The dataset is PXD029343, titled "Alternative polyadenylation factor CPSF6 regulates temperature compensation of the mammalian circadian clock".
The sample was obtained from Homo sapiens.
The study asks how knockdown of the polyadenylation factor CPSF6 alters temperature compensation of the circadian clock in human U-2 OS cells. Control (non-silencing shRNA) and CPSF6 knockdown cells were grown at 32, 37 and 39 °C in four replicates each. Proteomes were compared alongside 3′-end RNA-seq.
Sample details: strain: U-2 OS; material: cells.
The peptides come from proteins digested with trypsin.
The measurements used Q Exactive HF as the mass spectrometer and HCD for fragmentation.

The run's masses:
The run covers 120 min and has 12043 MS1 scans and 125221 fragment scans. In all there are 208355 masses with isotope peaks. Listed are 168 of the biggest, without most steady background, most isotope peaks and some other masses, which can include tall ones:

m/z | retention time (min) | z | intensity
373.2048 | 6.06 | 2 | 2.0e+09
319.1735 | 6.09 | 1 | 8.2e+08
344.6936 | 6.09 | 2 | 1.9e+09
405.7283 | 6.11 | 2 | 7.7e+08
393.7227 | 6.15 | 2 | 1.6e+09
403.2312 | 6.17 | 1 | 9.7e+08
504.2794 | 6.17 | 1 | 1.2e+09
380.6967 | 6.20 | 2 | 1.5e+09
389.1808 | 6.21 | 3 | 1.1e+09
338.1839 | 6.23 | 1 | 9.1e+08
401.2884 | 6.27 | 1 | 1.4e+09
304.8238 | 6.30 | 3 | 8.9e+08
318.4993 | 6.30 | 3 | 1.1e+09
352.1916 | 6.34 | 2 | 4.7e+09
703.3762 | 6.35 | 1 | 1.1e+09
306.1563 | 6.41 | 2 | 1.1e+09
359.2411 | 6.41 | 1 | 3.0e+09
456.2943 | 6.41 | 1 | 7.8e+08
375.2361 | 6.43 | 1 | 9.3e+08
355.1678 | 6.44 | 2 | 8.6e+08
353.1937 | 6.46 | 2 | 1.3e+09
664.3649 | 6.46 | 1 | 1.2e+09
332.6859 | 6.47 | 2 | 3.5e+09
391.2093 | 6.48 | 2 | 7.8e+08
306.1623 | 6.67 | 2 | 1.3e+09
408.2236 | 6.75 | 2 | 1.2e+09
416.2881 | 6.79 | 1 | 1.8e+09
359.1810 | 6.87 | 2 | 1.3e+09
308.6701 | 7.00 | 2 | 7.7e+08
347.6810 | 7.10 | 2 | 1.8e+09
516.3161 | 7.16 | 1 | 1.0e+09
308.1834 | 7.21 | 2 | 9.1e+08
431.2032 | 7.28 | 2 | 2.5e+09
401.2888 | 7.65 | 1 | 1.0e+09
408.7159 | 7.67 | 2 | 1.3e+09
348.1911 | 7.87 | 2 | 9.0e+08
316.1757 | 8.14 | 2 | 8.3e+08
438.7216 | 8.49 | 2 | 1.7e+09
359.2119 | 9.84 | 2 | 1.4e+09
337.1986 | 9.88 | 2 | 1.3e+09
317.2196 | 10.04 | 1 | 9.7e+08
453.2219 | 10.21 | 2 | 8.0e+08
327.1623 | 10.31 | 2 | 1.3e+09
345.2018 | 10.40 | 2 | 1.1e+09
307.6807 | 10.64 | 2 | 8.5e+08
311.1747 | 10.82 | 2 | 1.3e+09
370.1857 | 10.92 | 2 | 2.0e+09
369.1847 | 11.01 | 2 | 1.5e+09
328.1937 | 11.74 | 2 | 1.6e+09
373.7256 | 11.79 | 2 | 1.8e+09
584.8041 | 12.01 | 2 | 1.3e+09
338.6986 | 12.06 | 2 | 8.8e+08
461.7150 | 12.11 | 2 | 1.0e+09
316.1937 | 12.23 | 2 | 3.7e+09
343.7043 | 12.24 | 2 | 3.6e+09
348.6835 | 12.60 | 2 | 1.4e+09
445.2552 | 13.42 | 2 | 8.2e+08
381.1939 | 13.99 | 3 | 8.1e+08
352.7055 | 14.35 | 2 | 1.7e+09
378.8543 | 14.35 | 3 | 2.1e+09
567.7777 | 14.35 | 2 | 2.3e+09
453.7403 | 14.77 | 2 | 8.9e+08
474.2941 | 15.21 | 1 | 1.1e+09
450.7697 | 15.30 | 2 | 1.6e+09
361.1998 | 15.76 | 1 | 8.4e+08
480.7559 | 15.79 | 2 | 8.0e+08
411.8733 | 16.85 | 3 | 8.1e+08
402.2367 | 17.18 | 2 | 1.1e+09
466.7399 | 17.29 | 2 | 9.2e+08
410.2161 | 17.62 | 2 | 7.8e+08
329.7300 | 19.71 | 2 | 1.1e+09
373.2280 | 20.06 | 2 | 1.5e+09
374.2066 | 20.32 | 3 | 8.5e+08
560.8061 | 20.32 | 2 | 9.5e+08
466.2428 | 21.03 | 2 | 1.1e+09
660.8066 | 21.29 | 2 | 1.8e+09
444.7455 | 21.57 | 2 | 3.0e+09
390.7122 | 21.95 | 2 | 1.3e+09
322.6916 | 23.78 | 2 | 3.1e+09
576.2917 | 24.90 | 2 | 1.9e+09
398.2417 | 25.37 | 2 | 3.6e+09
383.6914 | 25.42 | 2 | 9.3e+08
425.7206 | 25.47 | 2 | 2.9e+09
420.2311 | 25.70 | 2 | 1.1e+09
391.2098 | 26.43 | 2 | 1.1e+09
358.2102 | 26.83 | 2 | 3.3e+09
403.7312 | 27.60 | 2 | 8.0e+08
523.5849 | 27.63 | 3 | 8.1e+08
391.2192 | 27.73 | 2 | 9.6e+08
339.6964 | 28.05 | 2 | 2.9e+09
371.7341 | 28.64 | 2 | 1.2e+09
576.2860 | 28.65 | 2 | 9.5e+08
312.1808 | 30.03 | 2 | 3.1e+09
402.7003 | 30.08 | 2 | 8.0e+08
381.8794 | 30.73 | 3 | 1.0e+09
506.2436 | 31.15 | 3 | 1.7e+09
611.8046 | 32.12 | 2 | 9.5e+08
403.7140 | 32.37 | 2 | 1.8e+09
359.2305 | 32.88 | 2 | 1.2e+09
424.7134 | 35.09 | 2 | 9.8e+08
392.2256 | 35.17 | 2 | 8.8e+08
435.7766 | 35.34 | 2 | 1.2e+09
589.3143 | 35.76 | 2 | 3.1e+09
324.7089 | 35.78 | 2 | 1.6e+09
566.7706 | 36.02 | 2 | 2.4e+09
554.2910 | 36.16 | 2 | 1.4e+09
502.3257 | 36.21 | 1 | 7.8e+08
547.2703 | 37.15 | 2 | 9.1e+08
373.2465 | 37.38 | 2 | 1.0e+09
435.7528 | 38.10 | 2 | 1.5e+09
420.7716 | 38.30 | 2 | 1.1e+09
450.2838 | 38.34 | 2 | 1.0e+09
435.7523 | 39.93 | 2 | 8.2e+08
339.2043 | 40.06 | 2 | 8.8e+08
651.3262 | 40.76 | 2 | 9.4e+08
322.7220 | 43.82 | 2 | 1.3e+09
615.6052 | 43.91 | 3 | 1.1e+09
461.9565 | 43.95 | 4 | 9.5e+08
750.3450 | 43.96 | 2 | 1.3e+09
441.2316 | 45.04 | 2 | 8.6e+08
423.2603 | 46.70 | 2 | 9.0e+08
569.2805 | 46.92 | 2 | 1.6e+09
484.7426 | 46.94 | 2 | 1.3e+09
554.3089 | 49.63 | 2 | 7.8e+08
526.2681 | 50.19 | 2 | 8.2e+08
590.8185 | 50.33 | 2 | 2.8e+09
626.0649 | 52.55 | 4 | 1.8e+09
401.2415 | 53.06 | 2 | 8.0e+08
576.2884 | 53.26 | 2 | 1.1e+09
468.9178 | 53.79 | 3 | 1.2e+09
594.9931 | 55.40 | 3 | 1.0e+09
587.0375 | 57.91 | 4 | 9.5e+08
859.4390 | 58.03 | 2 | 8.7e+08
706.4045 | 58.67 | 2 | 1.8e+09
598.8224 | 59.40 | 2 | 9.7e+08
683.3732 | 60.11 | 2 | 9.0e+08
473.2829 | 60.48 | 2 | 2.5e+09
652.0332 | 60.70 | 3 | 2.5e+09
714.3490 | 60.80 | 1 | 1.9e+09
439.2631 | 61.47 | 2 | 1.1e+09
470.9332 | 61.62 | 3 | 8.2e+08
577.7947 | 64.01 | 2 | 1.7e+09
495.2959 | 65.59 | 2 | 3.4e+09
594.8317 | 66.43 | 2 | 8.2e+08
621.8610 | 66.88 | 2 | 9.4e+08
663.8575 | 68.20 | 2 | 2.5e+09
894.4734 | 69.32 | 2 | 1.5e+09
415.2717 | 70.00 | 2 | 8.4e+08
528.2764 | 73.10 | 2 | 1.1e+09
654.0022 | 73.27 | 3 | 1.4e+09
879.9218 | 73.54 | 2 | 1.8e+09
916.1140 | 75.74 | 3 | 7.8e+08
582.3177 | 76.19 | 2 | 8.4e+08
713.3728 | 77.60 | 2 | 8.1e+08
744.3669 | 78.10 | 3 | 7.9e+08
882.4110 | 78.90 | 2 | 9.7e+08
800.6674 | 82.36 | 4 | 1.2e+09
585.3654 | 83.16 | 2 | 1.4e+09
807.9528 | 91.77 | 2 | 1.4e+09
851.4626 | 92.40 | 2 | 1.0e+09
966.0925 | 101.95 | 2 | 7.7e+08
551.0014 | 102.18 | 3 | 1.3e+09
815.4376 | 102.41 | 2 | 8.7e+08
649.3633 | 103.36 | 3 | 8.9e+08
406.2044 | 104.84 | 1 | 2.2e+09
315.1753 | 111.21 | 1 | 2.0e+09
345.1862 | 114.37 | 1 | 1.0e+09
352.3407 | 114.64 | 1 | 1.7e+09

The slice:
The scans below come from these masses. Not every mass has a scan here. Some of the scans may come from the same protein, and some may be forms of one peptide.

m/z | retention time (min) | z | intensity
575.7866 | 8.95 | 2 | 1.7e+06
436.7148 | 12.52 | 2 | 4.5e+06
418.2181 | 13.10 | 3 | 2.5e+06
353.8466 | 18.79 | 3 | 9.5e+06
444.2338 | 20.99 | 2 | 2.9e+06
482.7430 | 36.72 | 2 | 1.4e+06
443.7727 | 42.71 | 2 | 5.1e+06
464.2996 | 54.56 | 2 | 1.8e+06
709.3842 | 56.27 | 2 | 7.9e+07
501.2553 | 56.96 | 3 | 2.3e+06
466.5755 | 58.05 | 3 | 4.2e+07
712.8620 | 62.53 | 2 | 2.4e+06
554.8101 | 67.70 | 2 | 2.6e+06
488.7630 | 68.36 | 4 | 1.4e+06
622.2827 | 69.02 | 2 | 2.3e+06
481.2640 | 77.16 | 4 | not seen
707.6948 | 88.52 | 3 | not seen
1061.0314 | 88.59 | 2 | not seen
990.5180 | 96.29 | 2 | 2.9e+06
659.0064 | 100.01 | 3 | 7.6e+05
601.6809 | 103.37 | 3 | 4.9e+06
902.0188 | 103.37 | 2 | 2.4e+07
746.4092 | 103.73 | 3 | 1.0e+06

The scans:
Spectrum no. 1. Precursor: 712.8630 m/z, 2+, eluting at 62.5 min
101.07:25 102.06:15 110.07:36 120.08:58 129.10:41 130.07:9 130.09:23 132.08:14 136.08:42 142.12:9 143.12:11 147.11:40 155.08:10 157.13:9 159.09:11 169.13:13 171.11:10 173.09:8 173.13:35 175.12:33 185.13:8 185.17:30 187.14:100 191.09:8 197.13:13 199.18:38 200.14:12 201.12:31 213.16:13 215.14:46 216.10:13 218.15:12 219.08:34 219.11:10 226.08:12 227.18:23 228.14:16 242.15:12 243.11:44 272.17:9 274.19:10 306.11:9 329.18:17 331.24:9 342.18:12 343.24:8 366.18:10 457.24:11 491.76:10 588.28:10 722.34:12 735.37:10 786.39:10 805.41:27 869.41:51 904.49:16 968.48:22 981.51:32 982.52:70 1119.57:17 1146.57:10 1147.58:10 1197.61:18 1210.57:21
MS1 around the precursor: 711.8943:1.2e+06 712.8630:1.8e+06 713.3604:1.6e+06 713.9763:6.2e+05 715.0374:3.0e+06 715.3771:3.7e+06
Likeliest peptide: TINQVFEM(+15.99)DIAK
Assignment confidence: confident
Other candidates: -
Peak assignments: y1 = 147.11, y2 = 218.15, y3 = 331.24, y6 = 722.34, y7 = 869.41, y8 = 968.48, y10 = 1210.57, b2 = 215.14, b3 = 329.18, b4 = 457.24, y1-H2O = 129.10, y1-NH3 = 130.09, y2-H2O = 200.14, y2-NH3 = 201.12, y7-CH4SO = 805.41, b2-H2O = 197.13, a2 = 187.14, internal-NQV = 342.18, imm. Q = 101.07, imm. E = 102.06, imm. F = 120.08

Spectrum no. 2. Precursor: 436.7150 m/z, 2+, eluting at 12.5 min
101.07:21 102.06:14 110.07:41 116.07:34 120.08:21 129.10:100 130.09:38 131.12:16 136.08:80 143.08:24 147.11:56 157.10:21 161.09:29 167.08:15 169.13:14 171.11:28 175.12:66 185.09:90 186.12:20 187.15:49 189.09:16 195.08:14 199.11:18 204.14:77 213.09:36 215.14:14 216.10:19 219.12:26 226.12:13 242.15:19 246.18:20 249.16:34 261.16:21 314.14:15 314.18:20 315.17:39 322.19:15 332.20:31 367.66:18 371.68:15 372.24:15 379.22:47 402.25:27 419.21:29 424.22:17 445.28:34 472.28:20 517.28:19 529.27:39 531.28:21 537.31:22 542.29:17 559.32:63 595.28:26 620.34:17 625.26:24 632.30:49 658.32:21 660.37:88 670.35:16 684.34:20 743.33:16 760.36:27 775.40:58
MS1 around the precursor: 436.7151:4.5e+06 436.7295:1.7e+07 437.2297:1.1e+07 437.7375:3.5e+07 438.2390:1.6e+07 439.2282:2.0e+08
Likeliest peptide: STM(+15.99)LYNK
Assignment confidence: confident
Other candidates: -
Peak assignments: y1 = 147.11, y2 = 261.16, y3 = 424.22, y4 = 537.31, y5 = 684.34, b2 = 189.09, y1-H2O = 129.10, y1-NH3 = 130.09, y5-CH4SO = 620.34, a2 = 161.09, imm. Y = 136.08

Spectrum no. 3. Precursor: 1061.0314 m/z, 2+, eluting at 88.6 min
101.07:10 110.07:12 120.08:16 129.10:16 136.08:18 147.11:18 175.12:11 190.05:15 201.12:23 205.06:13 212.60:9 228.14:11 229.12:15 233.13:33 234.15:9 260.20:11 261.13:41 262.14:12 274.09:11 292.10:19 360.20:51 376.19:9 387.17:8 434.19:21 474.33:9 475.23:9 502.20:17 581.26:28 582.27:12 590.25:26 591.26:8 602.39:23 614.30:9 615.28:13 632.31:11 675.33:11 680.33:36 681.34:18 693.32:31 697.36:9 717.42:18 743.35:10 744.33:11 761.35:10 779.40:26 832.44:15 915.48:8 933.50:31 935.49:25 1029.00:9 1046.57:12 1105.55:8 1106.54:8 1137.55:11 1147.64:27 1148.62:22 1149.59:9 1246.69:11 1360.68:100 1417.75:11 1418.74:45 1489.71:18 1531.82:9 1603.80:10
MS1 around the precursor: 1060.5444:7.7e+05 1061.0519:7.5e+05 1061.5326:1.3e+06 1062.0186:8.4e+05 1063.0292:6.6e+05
Likeliest peptide: M(+15.99)LVDDIGDVTITN(+0.98)DGATILK
Assignment confidence: fairly confident
Other candidates: -
Peak assignments: y1 = 147.11, y2 = 260.20, y4 = 474.33, y6 = 602.39, y7 = 717.42, y8 = 832.44, y9 = 933.50, y10 = 1046.57, y11 = 1147.64, y12 = 1246.69, y14 = 1418.74, y15 = 1531.82, b2 = 261.13, b3 = 360.20, b4 = 475.23, b5 = 590.25, y1-H2O = 129.10, y9-H2O = 915.48, a2 = 233.13

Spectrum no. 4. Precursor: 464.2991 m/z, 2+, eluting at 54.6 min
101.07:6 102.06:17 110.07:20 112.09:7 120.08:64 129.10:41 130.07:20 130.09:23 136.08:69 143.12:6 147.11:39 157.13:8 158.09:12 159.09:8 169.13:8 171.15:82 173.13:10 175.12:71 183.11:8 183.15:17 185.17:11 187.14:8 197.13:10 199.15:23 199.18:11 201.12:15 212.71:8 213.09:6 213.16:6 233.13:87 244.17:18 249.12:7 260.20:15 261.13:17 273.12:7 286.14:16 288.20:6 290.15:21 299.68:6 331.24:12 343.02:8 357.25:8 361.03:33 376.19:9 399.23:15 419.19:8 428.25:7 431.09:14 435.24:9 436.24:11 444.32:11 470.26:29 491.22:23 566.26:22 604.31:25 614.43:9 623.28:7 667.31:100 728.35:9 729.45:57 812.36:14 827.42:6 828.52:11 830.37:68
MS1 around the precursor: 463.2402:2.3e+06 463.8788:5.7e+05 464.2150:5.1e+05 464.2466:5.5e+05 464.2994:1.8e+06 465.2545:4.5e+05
Likeliest peptide: VVDAVLAIK
Assignment confidence: confident
Other candidates: -
Peak assignments: y1 = 147.11, y2 = 260.20, y3 = 331.24, y4 = 444.32, y6 = 614.43, y7 = 729.45, y8 = 828.52, b2 = 199.15, y1-H2O = 129.10, y1-NH3 = 130.09, a2 = 171.15, internal-VDA = 286.14, internal-DAVL = 399.23

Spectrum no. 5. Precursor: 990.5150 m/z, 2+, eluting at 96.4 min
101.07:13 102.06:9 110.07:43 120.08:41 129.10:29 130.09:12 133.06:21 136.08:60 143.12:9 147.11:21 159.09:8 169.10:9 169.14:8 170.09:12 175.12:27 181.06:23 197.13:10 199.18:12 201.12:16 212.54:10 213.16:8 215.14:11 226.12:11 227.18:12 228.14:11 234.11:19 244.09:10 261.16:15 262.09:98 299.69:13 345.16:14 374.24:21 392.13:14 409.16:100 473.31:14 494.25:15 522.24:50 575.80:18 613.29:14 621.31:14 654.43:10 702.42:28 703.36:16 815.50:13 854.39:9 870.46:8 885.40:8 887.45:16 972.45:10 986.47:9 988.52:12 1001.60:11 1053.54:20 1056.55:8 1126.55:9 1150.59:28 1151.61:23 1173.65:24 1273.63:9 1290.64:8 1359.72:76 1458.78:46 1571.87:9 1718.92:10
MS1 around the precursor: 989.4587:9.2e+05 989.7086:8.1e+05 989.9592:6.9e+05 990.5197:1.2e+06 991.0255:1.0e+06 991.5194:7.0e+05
Likeliest peptide: NM(+15.99)FLVGEGDSVITQVLNK
Assignment confidence: confident
Other candidates: -
Peak assignments: y1 = 147.11, y2 = 261.16, y3 = 374.24, y4 = 473.31, y6 = 702.42, y7 = 815.50, y9 = 1001.60, y11 = 1173.65, y13 = 1359.72, y14 = 1458.78, y15 = 1571.87, y16 = 1718.92, b2 = 262.09, b3 = 409.16, b4 = 522.24, b5 = 621.31, y1-H2O = 129.10, y1-NH3 = 130.09, b3-CH4SO = 345.16, b3-NH3 = 392.13, a4 = 494.25, internal-IT-H2O = 197.13, internal-LV = 213.16, internal-IT = 215.14, internal-QV = 228.14, internal-GEG = 244.09, imm. Q = 101.07, imm. E = 102.06, imm. F = 120.08

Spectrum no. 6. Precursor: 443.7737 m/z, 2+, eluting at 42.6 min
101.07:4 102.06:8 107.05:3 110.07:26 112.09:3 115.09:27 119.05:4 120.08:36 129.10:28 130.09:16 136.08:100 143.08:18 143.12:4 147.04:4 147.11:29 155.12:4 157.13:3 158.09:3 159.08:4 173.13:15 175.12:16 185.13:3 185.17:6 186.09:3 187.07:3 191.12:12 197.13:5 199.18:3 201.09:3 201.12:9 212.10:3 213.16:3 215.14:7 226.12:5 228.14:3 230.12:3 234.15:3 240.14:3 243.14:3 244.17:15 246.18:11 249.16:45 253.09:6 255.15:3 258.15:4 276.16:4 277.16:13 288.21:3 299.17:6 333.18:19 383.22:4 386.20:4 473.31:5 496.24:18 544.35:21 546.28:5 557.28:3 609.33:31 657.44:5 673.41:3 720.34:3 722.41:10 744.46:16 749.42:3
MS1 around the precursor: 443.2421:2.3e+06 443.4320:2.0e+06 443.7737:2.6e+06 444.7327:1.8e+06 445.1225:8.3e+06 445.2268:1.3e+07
Likeliest peptide: AASIANIVK
Assignment confidence: confident
Other candidates: -
Peak assignments: y1 = 147.11, y2 = 246.18, y4 = 473.31, y5 = 544.35, y6 = 657.44, y7 = 744.46, b2 = 143.08, b3 = 230.12, y1-H2O = 129.10, y1-NH3 = 130.09, b3-H2O = 212.10, a2 = 115.09, internal-IAN = 299.17, internal-SIAN = 386.20

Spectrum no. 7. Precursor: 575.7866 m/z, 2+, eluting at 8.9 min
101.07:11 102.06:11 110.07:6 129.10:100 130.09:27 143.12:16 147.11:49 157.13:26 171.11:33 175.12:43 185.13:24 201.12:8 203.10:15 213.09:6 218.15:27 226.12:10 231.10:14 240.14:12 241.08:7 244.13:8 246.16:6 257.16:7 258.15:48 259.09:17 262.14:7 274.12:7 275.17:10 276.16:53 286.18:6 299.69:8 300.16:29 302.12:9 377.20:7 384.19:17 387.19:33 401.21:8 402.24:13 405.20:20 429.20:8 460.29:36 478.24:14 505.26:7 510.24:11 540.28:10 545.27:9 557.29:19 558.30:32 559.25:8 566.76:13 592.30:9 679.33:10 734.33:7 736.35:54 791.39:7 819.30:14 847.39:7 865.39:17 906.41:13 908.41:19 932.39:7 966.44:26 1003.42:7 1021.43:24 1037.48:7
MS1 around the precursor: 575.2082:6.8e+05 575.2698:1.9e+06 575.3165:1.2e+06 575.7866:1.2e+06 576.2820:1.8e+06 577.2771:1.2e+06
Likeliest peptide: LATEGSSGATEK
Assignment confidence: confident
Other candidates: -
Peak assignments: y1 = 147.11, y2 = 276.16, y3 = 377.20, y5 = 505.26, y6 = 592.30, y7 = 679.33, y8 = 736.35, y9 = 865.39, y10 = 966.44, y11 = 1037.48, b2 = 185.13, b3 = 286.18, y1-H2O = 129.10, y1-NH3 = 130.09, y2-H2O = 258.15, y9-H2O = 847.39, y11-H2O(2+) = 510.24, a2 = 157.13, imm. E = 102.06
Probable second peptide in the scan: KDDTDDEIAK (2+, m/z 575.27): y2 = 218.15, b2 = 244.13, y8 = 906.41, b8 = 932.39, b9 = 1003.42, y9 = 1021.43

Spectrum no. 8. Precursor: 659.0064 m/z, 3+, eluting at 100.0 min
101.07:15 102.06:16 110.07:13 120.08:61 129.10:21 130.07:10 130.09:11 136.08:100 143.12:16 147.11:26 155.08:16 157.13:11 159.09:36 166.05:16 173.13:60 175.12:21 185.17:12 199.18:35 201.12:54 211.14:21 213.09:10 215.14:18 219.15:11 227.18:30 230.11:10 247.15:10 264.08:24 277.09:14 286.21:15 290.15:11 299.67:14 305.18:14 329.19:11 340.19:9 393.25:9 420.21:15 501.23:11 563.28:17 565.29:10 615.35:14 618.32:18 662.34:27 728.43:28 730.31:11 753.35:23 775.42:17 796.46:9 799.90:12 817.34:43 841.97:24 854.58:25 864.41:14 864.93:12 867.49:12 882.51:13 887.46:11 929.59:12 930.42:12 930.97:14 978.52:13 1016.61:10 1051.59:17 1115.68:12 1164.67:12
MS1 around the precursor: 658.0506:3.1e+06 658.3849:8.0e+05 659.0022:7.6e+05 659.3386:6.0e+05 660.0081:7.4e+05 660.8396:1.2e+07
Likeliest peptide: SPGIIFIPGYLSYM(+15.99)N(+0.98)GTK
Assignment confidence: confident
Other candidates: -
Peak assignments: y1 = 147.11, y3 = 305.18, y4 = 420.21, y6 = 730.31, y7 = 817.34, y8 = 930.42, b6 = 615.35, b7 = 728.43, b9 = 882.51, y1-H2O = 129.10, y1-NH3 = 130.09, imm. F = 120.08, imm. Y = 136.08

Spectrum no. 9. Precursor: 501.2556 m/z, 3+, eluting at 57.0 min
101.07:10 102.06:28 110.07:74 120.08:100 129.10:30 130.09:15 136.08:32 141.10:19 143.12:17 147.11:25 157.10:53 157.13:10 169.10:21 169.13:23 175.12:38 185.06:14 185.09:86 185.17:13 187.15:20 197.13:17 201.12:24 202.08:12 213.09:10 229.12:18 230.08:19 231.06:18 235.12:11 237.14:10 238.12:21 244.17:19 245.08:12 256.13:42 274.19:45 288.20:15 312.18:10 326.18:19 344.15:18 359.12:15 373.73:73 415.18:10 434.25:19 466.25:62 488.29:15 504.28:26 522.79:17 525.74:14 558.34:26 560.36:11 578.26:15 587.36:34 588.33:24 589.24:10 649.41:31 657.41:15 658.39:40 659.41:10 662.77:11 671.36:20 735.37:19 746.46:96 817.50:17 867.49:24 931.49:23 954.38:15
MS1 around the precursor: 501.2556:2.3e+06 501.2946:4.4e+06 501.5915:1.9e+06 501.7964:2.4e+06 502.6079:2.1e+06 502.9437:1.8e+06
Likeliest peptide: NDEVLPVM(+15.99)YIHR
Assignment confidence: confident
Other candidates: -
Peak assignments: y1 = 175.12, y2 = 312.18, y4 = 588.33, y5 = 735.37, y7 = 931.49, y7(2+) = 466.25, y8(2+) = 522.79, b2 = 230.08, b3 = 359.12, y5-CH4SO = 671.36, y7-CH4SO = 867.49, y7-CH4SO(2+) = 434.25, a2 = 202.08, internal-DEV = 344.15, imm. E = 102.06, imm. H = 110.07, imm. Y = 136.08

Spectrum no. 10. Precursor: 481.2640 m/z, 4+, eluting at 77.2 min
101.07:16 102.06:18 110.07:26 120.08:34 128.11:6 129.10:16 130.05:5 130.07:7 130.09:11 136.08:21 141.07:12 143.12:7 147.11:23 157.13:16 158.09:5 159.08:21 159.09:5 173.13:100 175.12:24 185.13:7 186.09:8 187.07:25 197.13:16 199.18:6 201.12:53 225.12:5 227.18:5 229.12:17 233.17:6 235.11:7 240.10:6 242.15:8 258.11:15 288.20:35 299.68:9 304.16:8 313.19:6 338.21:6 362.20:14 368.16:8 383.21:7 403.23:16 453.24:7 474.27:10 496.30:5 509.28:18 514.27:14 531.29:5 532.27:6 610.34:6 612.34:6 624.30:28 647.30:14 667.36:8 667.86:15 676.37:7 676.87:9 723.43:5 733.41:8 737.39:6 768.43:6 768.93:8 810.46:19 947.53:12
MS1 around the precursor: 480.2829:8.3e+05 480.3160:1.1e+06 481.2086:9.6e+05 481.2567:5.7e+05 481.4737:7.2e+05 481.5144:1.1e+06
Likeliest peptide: SIGEAIQYLHSINIAHR
Assignment confidence: confident
Other candidates: -
Peak assignments: y1 = 175.12, y3 = 383.21, y4 = 496.30, y5 = 610.34, y6 = 723.43, y7 = 810.46, y8 = 947.53, y8(2+) = 474.27, y10(2+) = 612.34, y11(2+) = 676.37, y13(2+) = 768.43, b2 = 201.12, y1-NH3 = 158.09, y11-H2O(2+) = 667.36, y11-NH3(2+) = 667.86, a2 = 173.13, internal-GEA-H2O = 240.10, internal-GEA = 258.11, internal-AIQ = 313.19, imm. Q = 101.07, imm. E = 102.06, imm. H = 110.07, imm. Y = 136.08, y11(2+) 13C = 676.87, y13(2+) 13C = 768.93

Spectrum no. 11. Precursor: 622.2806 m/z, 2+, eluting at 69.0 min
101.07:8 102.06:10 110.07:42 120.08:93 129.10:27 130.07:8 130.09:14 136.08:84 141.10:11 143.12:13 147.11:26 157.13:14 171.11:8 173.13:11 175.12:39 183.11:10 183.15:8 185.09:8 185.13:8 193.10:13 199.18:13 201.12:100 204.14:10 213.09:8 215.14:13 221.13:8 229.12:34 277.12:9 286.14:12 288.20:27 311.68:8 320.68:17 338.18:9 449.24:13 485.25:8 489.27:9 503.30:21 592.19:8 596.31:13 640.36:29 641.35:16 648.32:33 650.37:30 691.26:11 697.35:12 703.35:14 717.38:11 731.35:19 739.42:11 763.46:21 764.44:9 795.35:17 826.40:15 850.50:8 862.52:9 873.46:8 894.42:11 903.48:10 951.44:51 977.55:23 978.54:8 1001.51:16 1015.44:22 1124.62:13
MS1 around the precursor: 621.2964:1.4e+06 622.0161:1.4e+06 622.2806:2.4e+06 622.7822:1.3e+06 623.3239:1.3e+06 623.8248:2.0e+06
Likeliest peptide: DLGYM(+15.99)YFYR
Assignment confidence: confident
Other candidates: -
Peak assignments: y1 = 175.12, y2 = 338.18, y3 = 485.25, y4 = 648.32, y5 = 795.35, y7 = 1015.44, b2 = 229.12, b3 = 286.14, y5-CH4SO = 731.35, y6-CH4SO = 894.42, y7-CH4SO = 951.44, a2 = 201.12, imm. F = 120.08, imm. Y = 136.08

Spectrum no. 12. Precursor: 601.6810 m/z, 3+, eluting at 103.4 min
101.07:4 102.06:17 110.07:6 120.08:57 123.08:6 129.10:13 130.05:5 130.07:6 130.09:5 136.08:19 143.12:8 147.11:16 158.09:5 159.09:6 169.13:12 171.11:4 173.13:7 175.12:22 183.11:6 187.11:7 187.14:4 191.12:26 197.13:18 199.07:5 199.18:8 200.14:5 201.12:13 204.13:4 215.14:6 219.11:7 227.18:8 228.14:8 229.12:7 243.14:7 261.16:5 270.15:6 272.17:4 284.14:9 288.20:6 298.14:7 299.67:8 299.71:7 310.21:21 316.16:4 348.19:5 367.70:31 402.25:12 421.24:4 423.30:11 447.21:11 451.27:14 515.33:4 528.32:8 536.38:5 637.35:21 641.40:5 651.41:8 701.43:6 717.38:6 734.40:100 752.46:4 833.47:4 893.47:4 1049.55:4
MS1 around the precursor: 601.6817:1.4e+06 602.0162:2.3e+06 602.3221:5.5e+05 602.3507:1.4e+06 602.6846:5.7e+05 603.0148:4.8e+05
Likeliest peptide: AFPVLLLDTVPWYLR
Assignment confidence: confident
Other candidates: -
Peak assignments: y1 = 175.12, y2 = 288.20, y3 = 451.27, y4 = 637.35, y5 = 734.40, y5(2+) = 367.70, y6 = 833.47, y8 = 1049.55, b2 = 219.11, b5 = 528.32, b6 = 641.40, y1-NH3 = 158.09, y5-NH3 = 717.38, a2 = 191.12, internal-PV-CO = 169.13, internal-TV-CO = 173.13, internal-TV-H2O = 183.11, internal-PV = 197.13, internal-LL-CO = 199.18, internal-TV = 201.12, internal-LL = 227.18, internal-LD = 229.12, internal-PW = 284.14, internal-PVL = 310.21, internal-PVLL = 423.30, internal-PVLLL = 536.38, internal-PVLLLD = 651.41, imm. F = 120.08, imm. Y = 136.08, imm. W = 159.09

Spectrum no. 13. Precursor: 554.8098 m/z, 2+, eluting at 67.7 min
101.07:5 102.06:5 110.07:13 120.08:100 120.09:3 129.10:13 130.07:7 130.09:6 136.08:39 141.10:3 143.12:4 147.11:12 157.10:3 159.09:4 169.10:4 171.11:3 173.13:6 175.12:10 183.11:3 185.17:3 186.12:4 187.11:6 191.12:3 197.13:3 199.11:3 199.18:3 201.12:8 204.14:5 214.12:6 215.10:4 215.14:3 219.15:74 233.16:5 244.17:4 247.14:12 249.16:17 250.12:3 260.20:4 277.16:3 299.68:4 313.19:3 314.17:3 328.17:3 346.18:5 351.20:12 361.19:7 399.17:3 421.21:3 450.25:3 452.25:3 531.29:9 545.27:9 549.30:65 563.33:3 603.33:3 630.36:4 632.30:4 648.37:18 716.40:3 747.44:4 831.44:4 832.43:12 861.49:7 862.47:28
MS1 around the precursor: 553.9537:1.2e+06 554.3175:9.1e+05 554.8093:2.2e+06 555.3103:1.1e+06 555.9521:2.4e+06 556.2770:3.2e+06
Likeliest peptide: FVN(+0.98)VVPTFGK
Assignment confidence: fairly confident
Other candidates: FVNVVPTFGK selected as M+1, doubtful
A deamidated peptide is hard to tell from a heavier isotope of the unmodified one.
Peak assignments under the best match: y1 = 147.11, y2 = 204.14, y3 = 351.20, y4 = 452.25, y5 = 549.30, y6 = 648.37, y7 = 747.44, y8 = 862.47, b2 = 247.14, y1-H2O = 129.10, y1-NH3 = 130.09, y2-H2O = 186.12, y2-NH3 = 187.11, y5-H2O = 531.29, a2 = 219.15, internal-PT-CO = 171.11, internal-VP = 197.13, internal-PT = 199.11, internal-VN(+0.98) = 215.10, internal-VN(+0.98)V = 314.17, internal-PTF-H2O = 328.17, internal-PTF = 346.18, imm. F = 120.08

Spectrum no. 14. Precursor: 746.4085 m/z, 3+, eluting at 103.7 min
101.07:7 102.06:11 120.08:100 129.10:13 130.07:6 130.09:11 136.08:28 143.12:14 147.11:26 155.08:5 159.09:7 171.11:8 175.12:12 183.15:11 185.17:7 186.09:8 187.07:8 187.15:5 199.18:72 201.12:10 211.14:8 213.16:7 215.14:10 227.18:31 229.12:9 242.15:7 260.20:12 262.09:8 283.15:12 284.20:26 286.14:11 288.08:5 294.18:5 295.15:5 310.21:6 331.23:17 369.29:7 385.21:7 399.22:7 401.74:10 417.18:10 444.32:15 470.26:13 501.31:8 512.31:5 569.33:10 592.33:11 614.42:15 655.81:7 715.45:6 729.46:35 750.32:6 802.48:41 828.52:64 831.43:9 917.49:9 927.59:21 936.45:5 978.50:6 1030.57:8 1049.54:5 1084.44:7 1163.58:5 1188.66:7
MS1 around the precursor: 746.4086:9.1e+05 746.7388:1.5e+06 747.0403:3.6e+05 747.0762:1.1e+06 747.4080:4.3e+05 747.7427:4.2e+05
Against scan 4, the neutral mass is about 1309.62 Da heavier. Shared peaks include scan 4's y1, y2, y3, y4, y6, y7 and y8.
Likeliest peptide: IIGIN(+0.98)GDFFANM(+15.99)VVDAVLAIK
Assignment confidence: fairly confident
Other candidates: -
Peak assignments: y1 = 147.11, y2 = 260.20, y3 = 331.23, y4 = 444.32, y6 = 614.42, y7 = 729.46, y8 = 828.52, y9 = 927.59, y11 = 1188.66, b2 = 227.18, b3 = 284.20, b5 = 512.31, b6 = 569.33, b8 = 831.43, b9 = 978.50, b10 = 1049.54, b11 = 1163.58, y1-H2O = 129.10, y1-NH3 = 130.09, a2 = 199.18, internal-IG-CO = 143.12, internal-IG = 171.11, internal-VL-CO = 185.17, internal-AN = 186.09, internal-DA = 187.07, internal-IN(+0.98)-CO = 201.12, internal-VL = 213.16, internal-IN(+0.98) = 229.12, internal-NM(+15.99) = 262.09, internal-GIN(+0.98) = 286.14, internal-N(+0.98)GD = 288.08, internal-FF = 295.15, internal-VVDA = 385.21, internal-IGIN(+0.98) = 399.22, imm. F = 120.08

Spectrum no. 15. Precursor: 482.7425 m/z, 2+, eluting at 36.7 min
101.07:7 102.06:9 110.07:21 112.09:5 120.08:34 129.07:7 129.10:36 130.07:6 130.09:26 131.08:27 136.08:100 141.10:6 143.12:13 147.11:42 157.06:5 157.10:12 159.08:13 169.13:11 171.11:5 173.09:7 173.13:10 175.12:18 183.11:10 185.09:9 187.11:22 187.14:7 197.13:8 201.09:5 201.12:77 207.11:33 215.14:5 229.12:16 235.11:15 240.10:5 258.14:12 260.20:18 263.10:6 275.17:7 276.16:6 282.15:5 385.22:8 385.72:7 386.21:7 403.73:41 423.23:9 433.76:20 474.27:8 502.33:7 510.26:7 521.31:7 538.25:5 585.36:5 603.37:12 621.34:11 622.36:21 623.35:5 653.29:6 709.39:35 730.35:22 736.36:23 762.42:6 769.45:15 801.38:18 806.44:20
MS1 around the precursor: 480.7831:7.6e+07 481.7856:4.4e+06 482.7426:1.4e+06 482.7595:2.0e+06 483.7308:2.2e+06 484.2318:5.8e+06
Likeliest peptide: DLDFAQQK
Assignment confidence: confident
Other candidates: -
Peak assignments: y1 = 147.11, y2 = 275.17, y4 = 474.27, y5 = 621.34, y6 = 736.36, b2 = 229.12, y1-H2O = 129.10, y1-NH3 = 130.09, y2-NH3 = 258.14, a2 = 201.12, imm. Q = 101.07, imm. F = 120.08

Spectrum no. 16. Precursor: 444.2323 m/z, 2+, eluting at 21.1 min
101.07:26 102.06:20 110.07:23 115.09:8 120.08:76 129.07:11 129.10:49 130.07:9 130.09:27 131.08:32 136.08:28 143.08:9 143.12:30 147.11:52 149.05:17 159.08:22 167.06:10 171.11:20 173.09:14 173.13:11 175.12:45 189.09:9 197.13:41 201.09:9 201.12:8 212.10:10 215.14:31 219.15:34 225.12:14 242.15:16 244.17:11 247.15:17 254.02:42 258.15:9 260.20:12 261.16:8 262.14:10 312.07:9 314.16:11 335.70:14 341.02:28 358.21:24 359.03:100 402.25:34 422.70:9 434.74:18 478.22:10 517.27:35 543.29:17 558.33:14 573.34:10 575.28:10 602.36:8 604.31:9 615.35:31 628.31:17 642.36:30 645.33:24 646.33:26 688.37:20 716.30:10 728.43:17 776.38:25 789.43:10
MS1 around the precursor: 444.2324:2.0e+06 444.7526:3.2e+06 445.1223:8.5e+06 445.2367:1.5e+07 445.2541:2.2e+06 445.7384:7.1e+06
Likeliest peptide: ELQDGGLR
Assignment confidence: confident
Other candidates: -
Peak assignments: y1 = 175.12, y4 = 402.25, y5 = 517.27, y6 = 645.33, y6-NH3 = 628.31, y6-H2O(2+) = 314.16, b2-H2O = 225.12, a1 = 102.06, a2 = 215.14, imm. Q = 101.07

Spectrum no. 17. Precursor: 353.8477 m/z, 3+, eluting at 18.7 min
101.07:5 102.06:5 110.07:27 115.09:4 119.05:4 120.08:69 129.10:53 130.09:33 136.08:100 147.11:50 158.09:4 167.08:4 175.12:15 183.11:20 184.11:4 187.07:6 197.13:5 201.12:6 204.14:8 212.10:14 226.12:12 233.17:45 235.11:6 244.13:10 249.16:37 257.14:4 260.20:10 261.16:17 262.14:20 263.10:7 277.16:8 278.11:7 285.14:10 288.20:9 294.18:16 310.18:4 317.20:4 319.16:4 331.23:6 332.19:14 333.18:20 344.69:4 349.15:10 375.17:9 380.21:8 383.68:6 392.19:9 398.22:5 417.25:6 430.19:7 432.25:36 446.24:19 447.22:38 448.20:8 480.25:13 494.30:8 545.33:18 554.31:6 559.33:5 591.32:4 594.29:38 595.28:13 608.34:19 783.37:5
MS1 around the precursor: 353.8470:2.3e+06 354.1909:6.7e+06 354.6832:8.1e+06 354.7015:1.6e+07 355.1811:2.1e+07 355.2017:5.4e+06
Likeliest peptide: YLM(+15.99)DNLFK
Assignment confidence: fairly confident
Other candidates: -
Peak assignments: y1 = 147.11, y2 = 294.18, y3(2+) = 204.14, y4(2+) = 261.16, y6 = 783.37, y6(2+) = 392.19, b2 = 277.16, y1-H2O = 129.10, y1-NH3 = 130.09, y6-NH3(2+) = 383.68, a2 = 249.16, imm. F = 120.08, imm. Y = 136.08

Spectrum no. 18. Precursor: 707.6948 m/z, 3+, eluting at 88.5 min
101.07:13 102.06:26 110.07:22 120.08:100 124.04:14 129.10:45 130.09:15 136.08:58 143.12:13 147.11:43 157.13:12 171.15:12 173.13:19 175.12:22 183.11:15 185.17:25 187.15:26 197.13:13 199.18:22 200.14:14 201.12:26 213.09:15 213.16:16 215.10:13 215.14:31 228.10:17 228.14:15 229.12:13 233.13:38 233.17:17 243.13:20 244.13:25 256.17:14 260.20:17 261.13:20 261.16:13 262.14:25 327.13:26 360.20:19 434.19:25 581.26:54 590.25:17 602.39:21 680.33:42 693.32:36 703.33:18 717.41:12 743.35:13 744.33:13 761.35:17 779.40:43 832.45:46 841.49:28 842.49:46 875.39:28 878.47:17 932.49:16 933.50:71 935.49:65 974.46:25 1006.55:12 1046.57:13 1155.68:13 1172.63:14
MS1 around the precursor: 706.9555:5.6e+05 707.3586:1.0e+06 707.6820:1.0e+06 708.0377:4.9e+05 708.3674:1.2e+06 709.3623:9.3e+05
Same neutral mass as scan 3, at another charge and at about the same time. Recurring here: that scan's b5, y1, y2, y6, y7, y8, y9 and y10.
Likeliest peptide: M(+15.99)LVDDIGDVTITN(+0.98)DGATILK
Assignment confidence: confident
Other candidates: -
Peak assignments: y1 = 147.11, y2 = 260.20, y3(2+) = 187.15, y6 = 602.39, y7 = 717.41, y8 = 832.45, y9 = 933.50, y10 = 1046.57, b2 = 261.13, b3 = 360.20, b5 = 590.25, b6 = 703.33, b8 = 875.39, b9 = 974.46, y1-H2O = 129.10, y1-NH3 = 130.09, b2-CH4SO = 197.13, a2 = 233.13

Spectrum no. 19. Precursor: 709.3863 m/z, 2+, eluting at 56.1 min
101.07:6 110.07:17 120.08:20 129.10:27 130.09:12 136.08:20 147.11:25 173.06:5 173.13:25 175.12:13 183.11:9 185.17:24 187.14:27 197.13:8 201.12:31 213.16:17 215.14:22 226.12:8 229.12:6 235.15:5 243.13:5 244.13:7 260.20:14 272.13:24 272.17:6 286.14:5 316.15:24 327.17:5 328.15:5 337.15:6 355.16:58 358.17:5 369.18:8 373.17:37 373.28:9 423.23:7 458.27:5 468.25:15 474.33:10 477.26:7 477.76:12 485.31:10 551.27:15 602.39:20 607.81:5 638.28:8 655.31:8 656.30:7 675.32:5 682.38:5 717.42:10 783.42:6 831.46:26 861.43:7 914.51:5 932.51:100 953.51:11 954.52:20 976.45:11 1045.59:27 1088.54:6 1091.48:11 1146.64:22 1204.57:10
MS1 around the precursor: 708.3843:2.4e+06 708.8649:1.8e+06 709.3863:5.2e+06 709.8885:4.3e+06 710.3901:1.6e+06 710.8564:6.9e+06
Compared with scan 3, the neutral mass is about 703.29 Da lighter. Shared peaks include that scan's y1, y2, y4, y6 and y7.
Likeliest peptide: GDVTITNDGATILK
Assignment confidence: confident
Other candidates: -
Peak assignments: y1 = 147.11, y2 = 260.20, y3 = 373.28, y4 = 474.33, y6 = 602.39, y7 = 717.42, y8 = 831.46, y9 = 932.51, y10 = 1045.59, y11 = 1146.64, b2 = 173.06, b3 = 272.13, b4 = 373.17, y1-H2O = 129.10, y1-NH3 = 130.09, b4-H2O = 355.16, b5-H2O = 468.25, a3 = 244.13, internal-VT-CO = 173.13, internal-VT-H2O = 183.11, internal-TI-CO = 187.14, internal-TI-H2O = 197.13, internal-VT = 201.12, internal-TI = 215.14, internal-DVT = 316.15

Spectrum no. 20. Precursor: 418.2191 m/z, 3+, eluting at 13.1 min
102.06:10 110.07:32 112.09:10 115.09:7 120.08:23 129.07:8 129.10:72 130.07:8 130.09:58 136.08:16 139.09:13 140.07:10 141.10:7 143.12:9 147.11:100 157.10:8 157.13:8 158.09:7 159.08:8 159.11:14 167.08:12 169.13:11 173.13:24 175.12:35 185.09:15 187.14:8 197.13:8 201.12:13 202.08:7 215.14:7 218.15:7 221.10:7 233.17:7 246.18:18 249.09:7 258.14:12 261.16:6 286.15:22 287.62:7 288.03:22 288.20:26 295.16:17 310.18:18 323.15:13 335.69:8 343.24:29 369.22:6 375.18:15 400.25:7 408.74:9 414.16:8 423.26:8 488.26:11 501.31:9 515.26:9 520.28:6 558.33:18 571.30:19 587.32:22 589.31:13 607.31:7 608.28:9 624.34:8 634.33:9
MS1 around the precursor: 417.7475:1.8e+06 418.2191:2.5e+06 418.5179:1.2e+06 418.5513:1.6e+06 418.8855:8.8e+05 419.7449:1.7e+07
Likeliest peptide: ANHLGDSGGTPVK
Assignment confidence: confident
Other candidates: -
Peak assignments: y1 = 147.11, y2 = 246.18, y3 = 343.24, y5 = 501.31, y6 = 558.33, b3 = 323.15, b6 = 608.28, y1-H2O = 129.10, y1-NH3 = 130.09, a2 = 158.09, internal-SGG = 202.08, imm. H = 110.07

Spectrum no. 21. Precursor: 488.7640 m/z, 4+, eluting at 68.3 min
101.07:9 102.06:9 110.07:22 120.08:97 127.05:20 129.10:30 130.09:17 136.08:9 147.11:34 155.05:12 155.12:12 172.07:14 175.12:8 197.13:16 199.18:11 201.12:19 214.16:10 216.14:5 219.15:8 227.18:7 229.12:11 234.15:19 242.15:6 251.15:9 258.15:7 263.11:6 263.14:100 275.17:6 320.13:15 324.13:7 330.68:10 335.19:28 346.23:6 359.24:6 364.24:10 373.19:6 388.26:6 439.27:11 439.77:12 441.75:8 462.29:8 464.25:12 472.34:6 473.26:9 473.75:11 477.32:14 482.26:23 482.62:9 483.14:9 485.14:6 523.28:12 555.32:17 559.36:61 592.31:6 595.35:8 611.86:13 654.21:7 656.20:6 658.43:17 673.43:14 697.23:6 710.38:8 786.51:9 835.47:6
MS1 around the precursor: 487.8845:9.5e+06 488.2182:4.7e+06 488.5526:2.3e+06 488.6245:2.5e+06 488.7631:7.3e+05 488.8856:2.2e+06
Likeliest peptide: HLLILDDSVEM(+15.99)EIRPR
Assignment confidence: leaning
Other candidates: -
Peak assignments: y1 = 175.12, b2 = 251.15, b3 = 364.24, b4 = 477.32, b3-H2O = 346.23, imm. E = 102.06, imm. H = 110.07

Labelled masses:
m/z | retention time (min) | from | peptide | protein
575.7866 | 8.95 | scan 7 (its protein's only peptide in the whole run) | LATEGSSGATEK | BSDC1 (rests on one peptide)
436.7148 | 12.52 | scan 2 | STM(+15.99)LYNK | PSIP1
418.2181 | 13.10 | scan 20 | ANHLGDSGGTPVK | TBC1D1
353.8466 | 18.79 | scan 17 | YLM(+15.99)DNLFK | BNIP2
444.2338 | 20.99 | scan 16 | ELQDGGLR | TBC1D1
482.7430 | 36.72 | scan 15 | DLDFAQQK | SUGP2
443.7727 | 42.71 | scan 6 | AASIANIVK | TCP1
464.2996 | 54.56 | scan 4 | VVDAVLAIK | TCP1
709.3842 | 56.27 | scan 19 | GDVTITNDGATILK | TCP1 (or a close relative)
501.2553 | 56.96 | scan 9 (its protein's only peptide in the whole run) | NDEVLPVM(+15.99)YIHR | SNIP1 (rests on one peptide)
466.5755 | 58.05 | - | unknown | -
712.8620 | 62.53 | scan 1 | TINQVFEM(+15.99)DIAK | TBC1D1
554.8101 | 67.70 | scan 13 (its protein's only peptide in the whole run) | FVN(+0.98)VVPTFGK | FAU (rests on one peptide)
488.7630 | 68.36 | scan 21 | HLLILDDSVEM(+15.99)EIRPR (uncertain) | RPN1, if the peptide is right
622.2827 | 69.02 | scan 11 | DLGYM(+15.99)YFYR | USP13
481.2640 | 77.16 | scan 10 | SIGEAIQYLHSINIAHR | MAPKAPK2
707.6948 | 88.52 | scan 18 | M(+15.99)LVDDIGDVTITN(+0.98)DGATILK | TCP1
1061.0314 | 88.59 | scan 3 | M(+15.99)LVDDIGDVTITN(+0.98)DGATILK | TCP1
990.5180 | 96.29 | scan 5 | NM(+15.99)FLVGEGDSVITQVLNK | PSIP1
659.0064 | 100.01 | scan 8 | SPGIIFIPGYLSYM(+15.99)N(+0.98)GTK | ABHD10
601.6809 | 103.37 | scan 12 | AFPVLLLDTVPWYLR | PIGT
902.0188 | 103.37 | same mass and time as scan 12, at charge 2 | AFPVLLLDTVPWYLR | PIGT
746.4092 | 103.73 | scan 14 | IIGIN(+0.98)GDFFANM(+15.99)VVDAVLAIK | TCP1

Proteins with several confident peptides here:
- Scans 1, 16 and 20: 3 peptides of TBC1 domain family member 1 (TBC1D1, Q86TI0). These scans cover residues 249-256, 643-655 and 1041-1052 of its 1168 residues.
- Scans 2 and 5: 2 peptides of PC4 and SFRS1-interacting protein (PSIP1, O75475). These scans cover residues 416-422 and 425-442 of its 530 residues.
- Scans 3, 4, 6, 14, 18 and 19: 5 peptides of T-complex protein 1 subunit alpha (TCP1, P17987). These scans cover residues 25-33, 44-63 and 160-180 of its 556 residues. 1 of the peptides could also come from a close relative.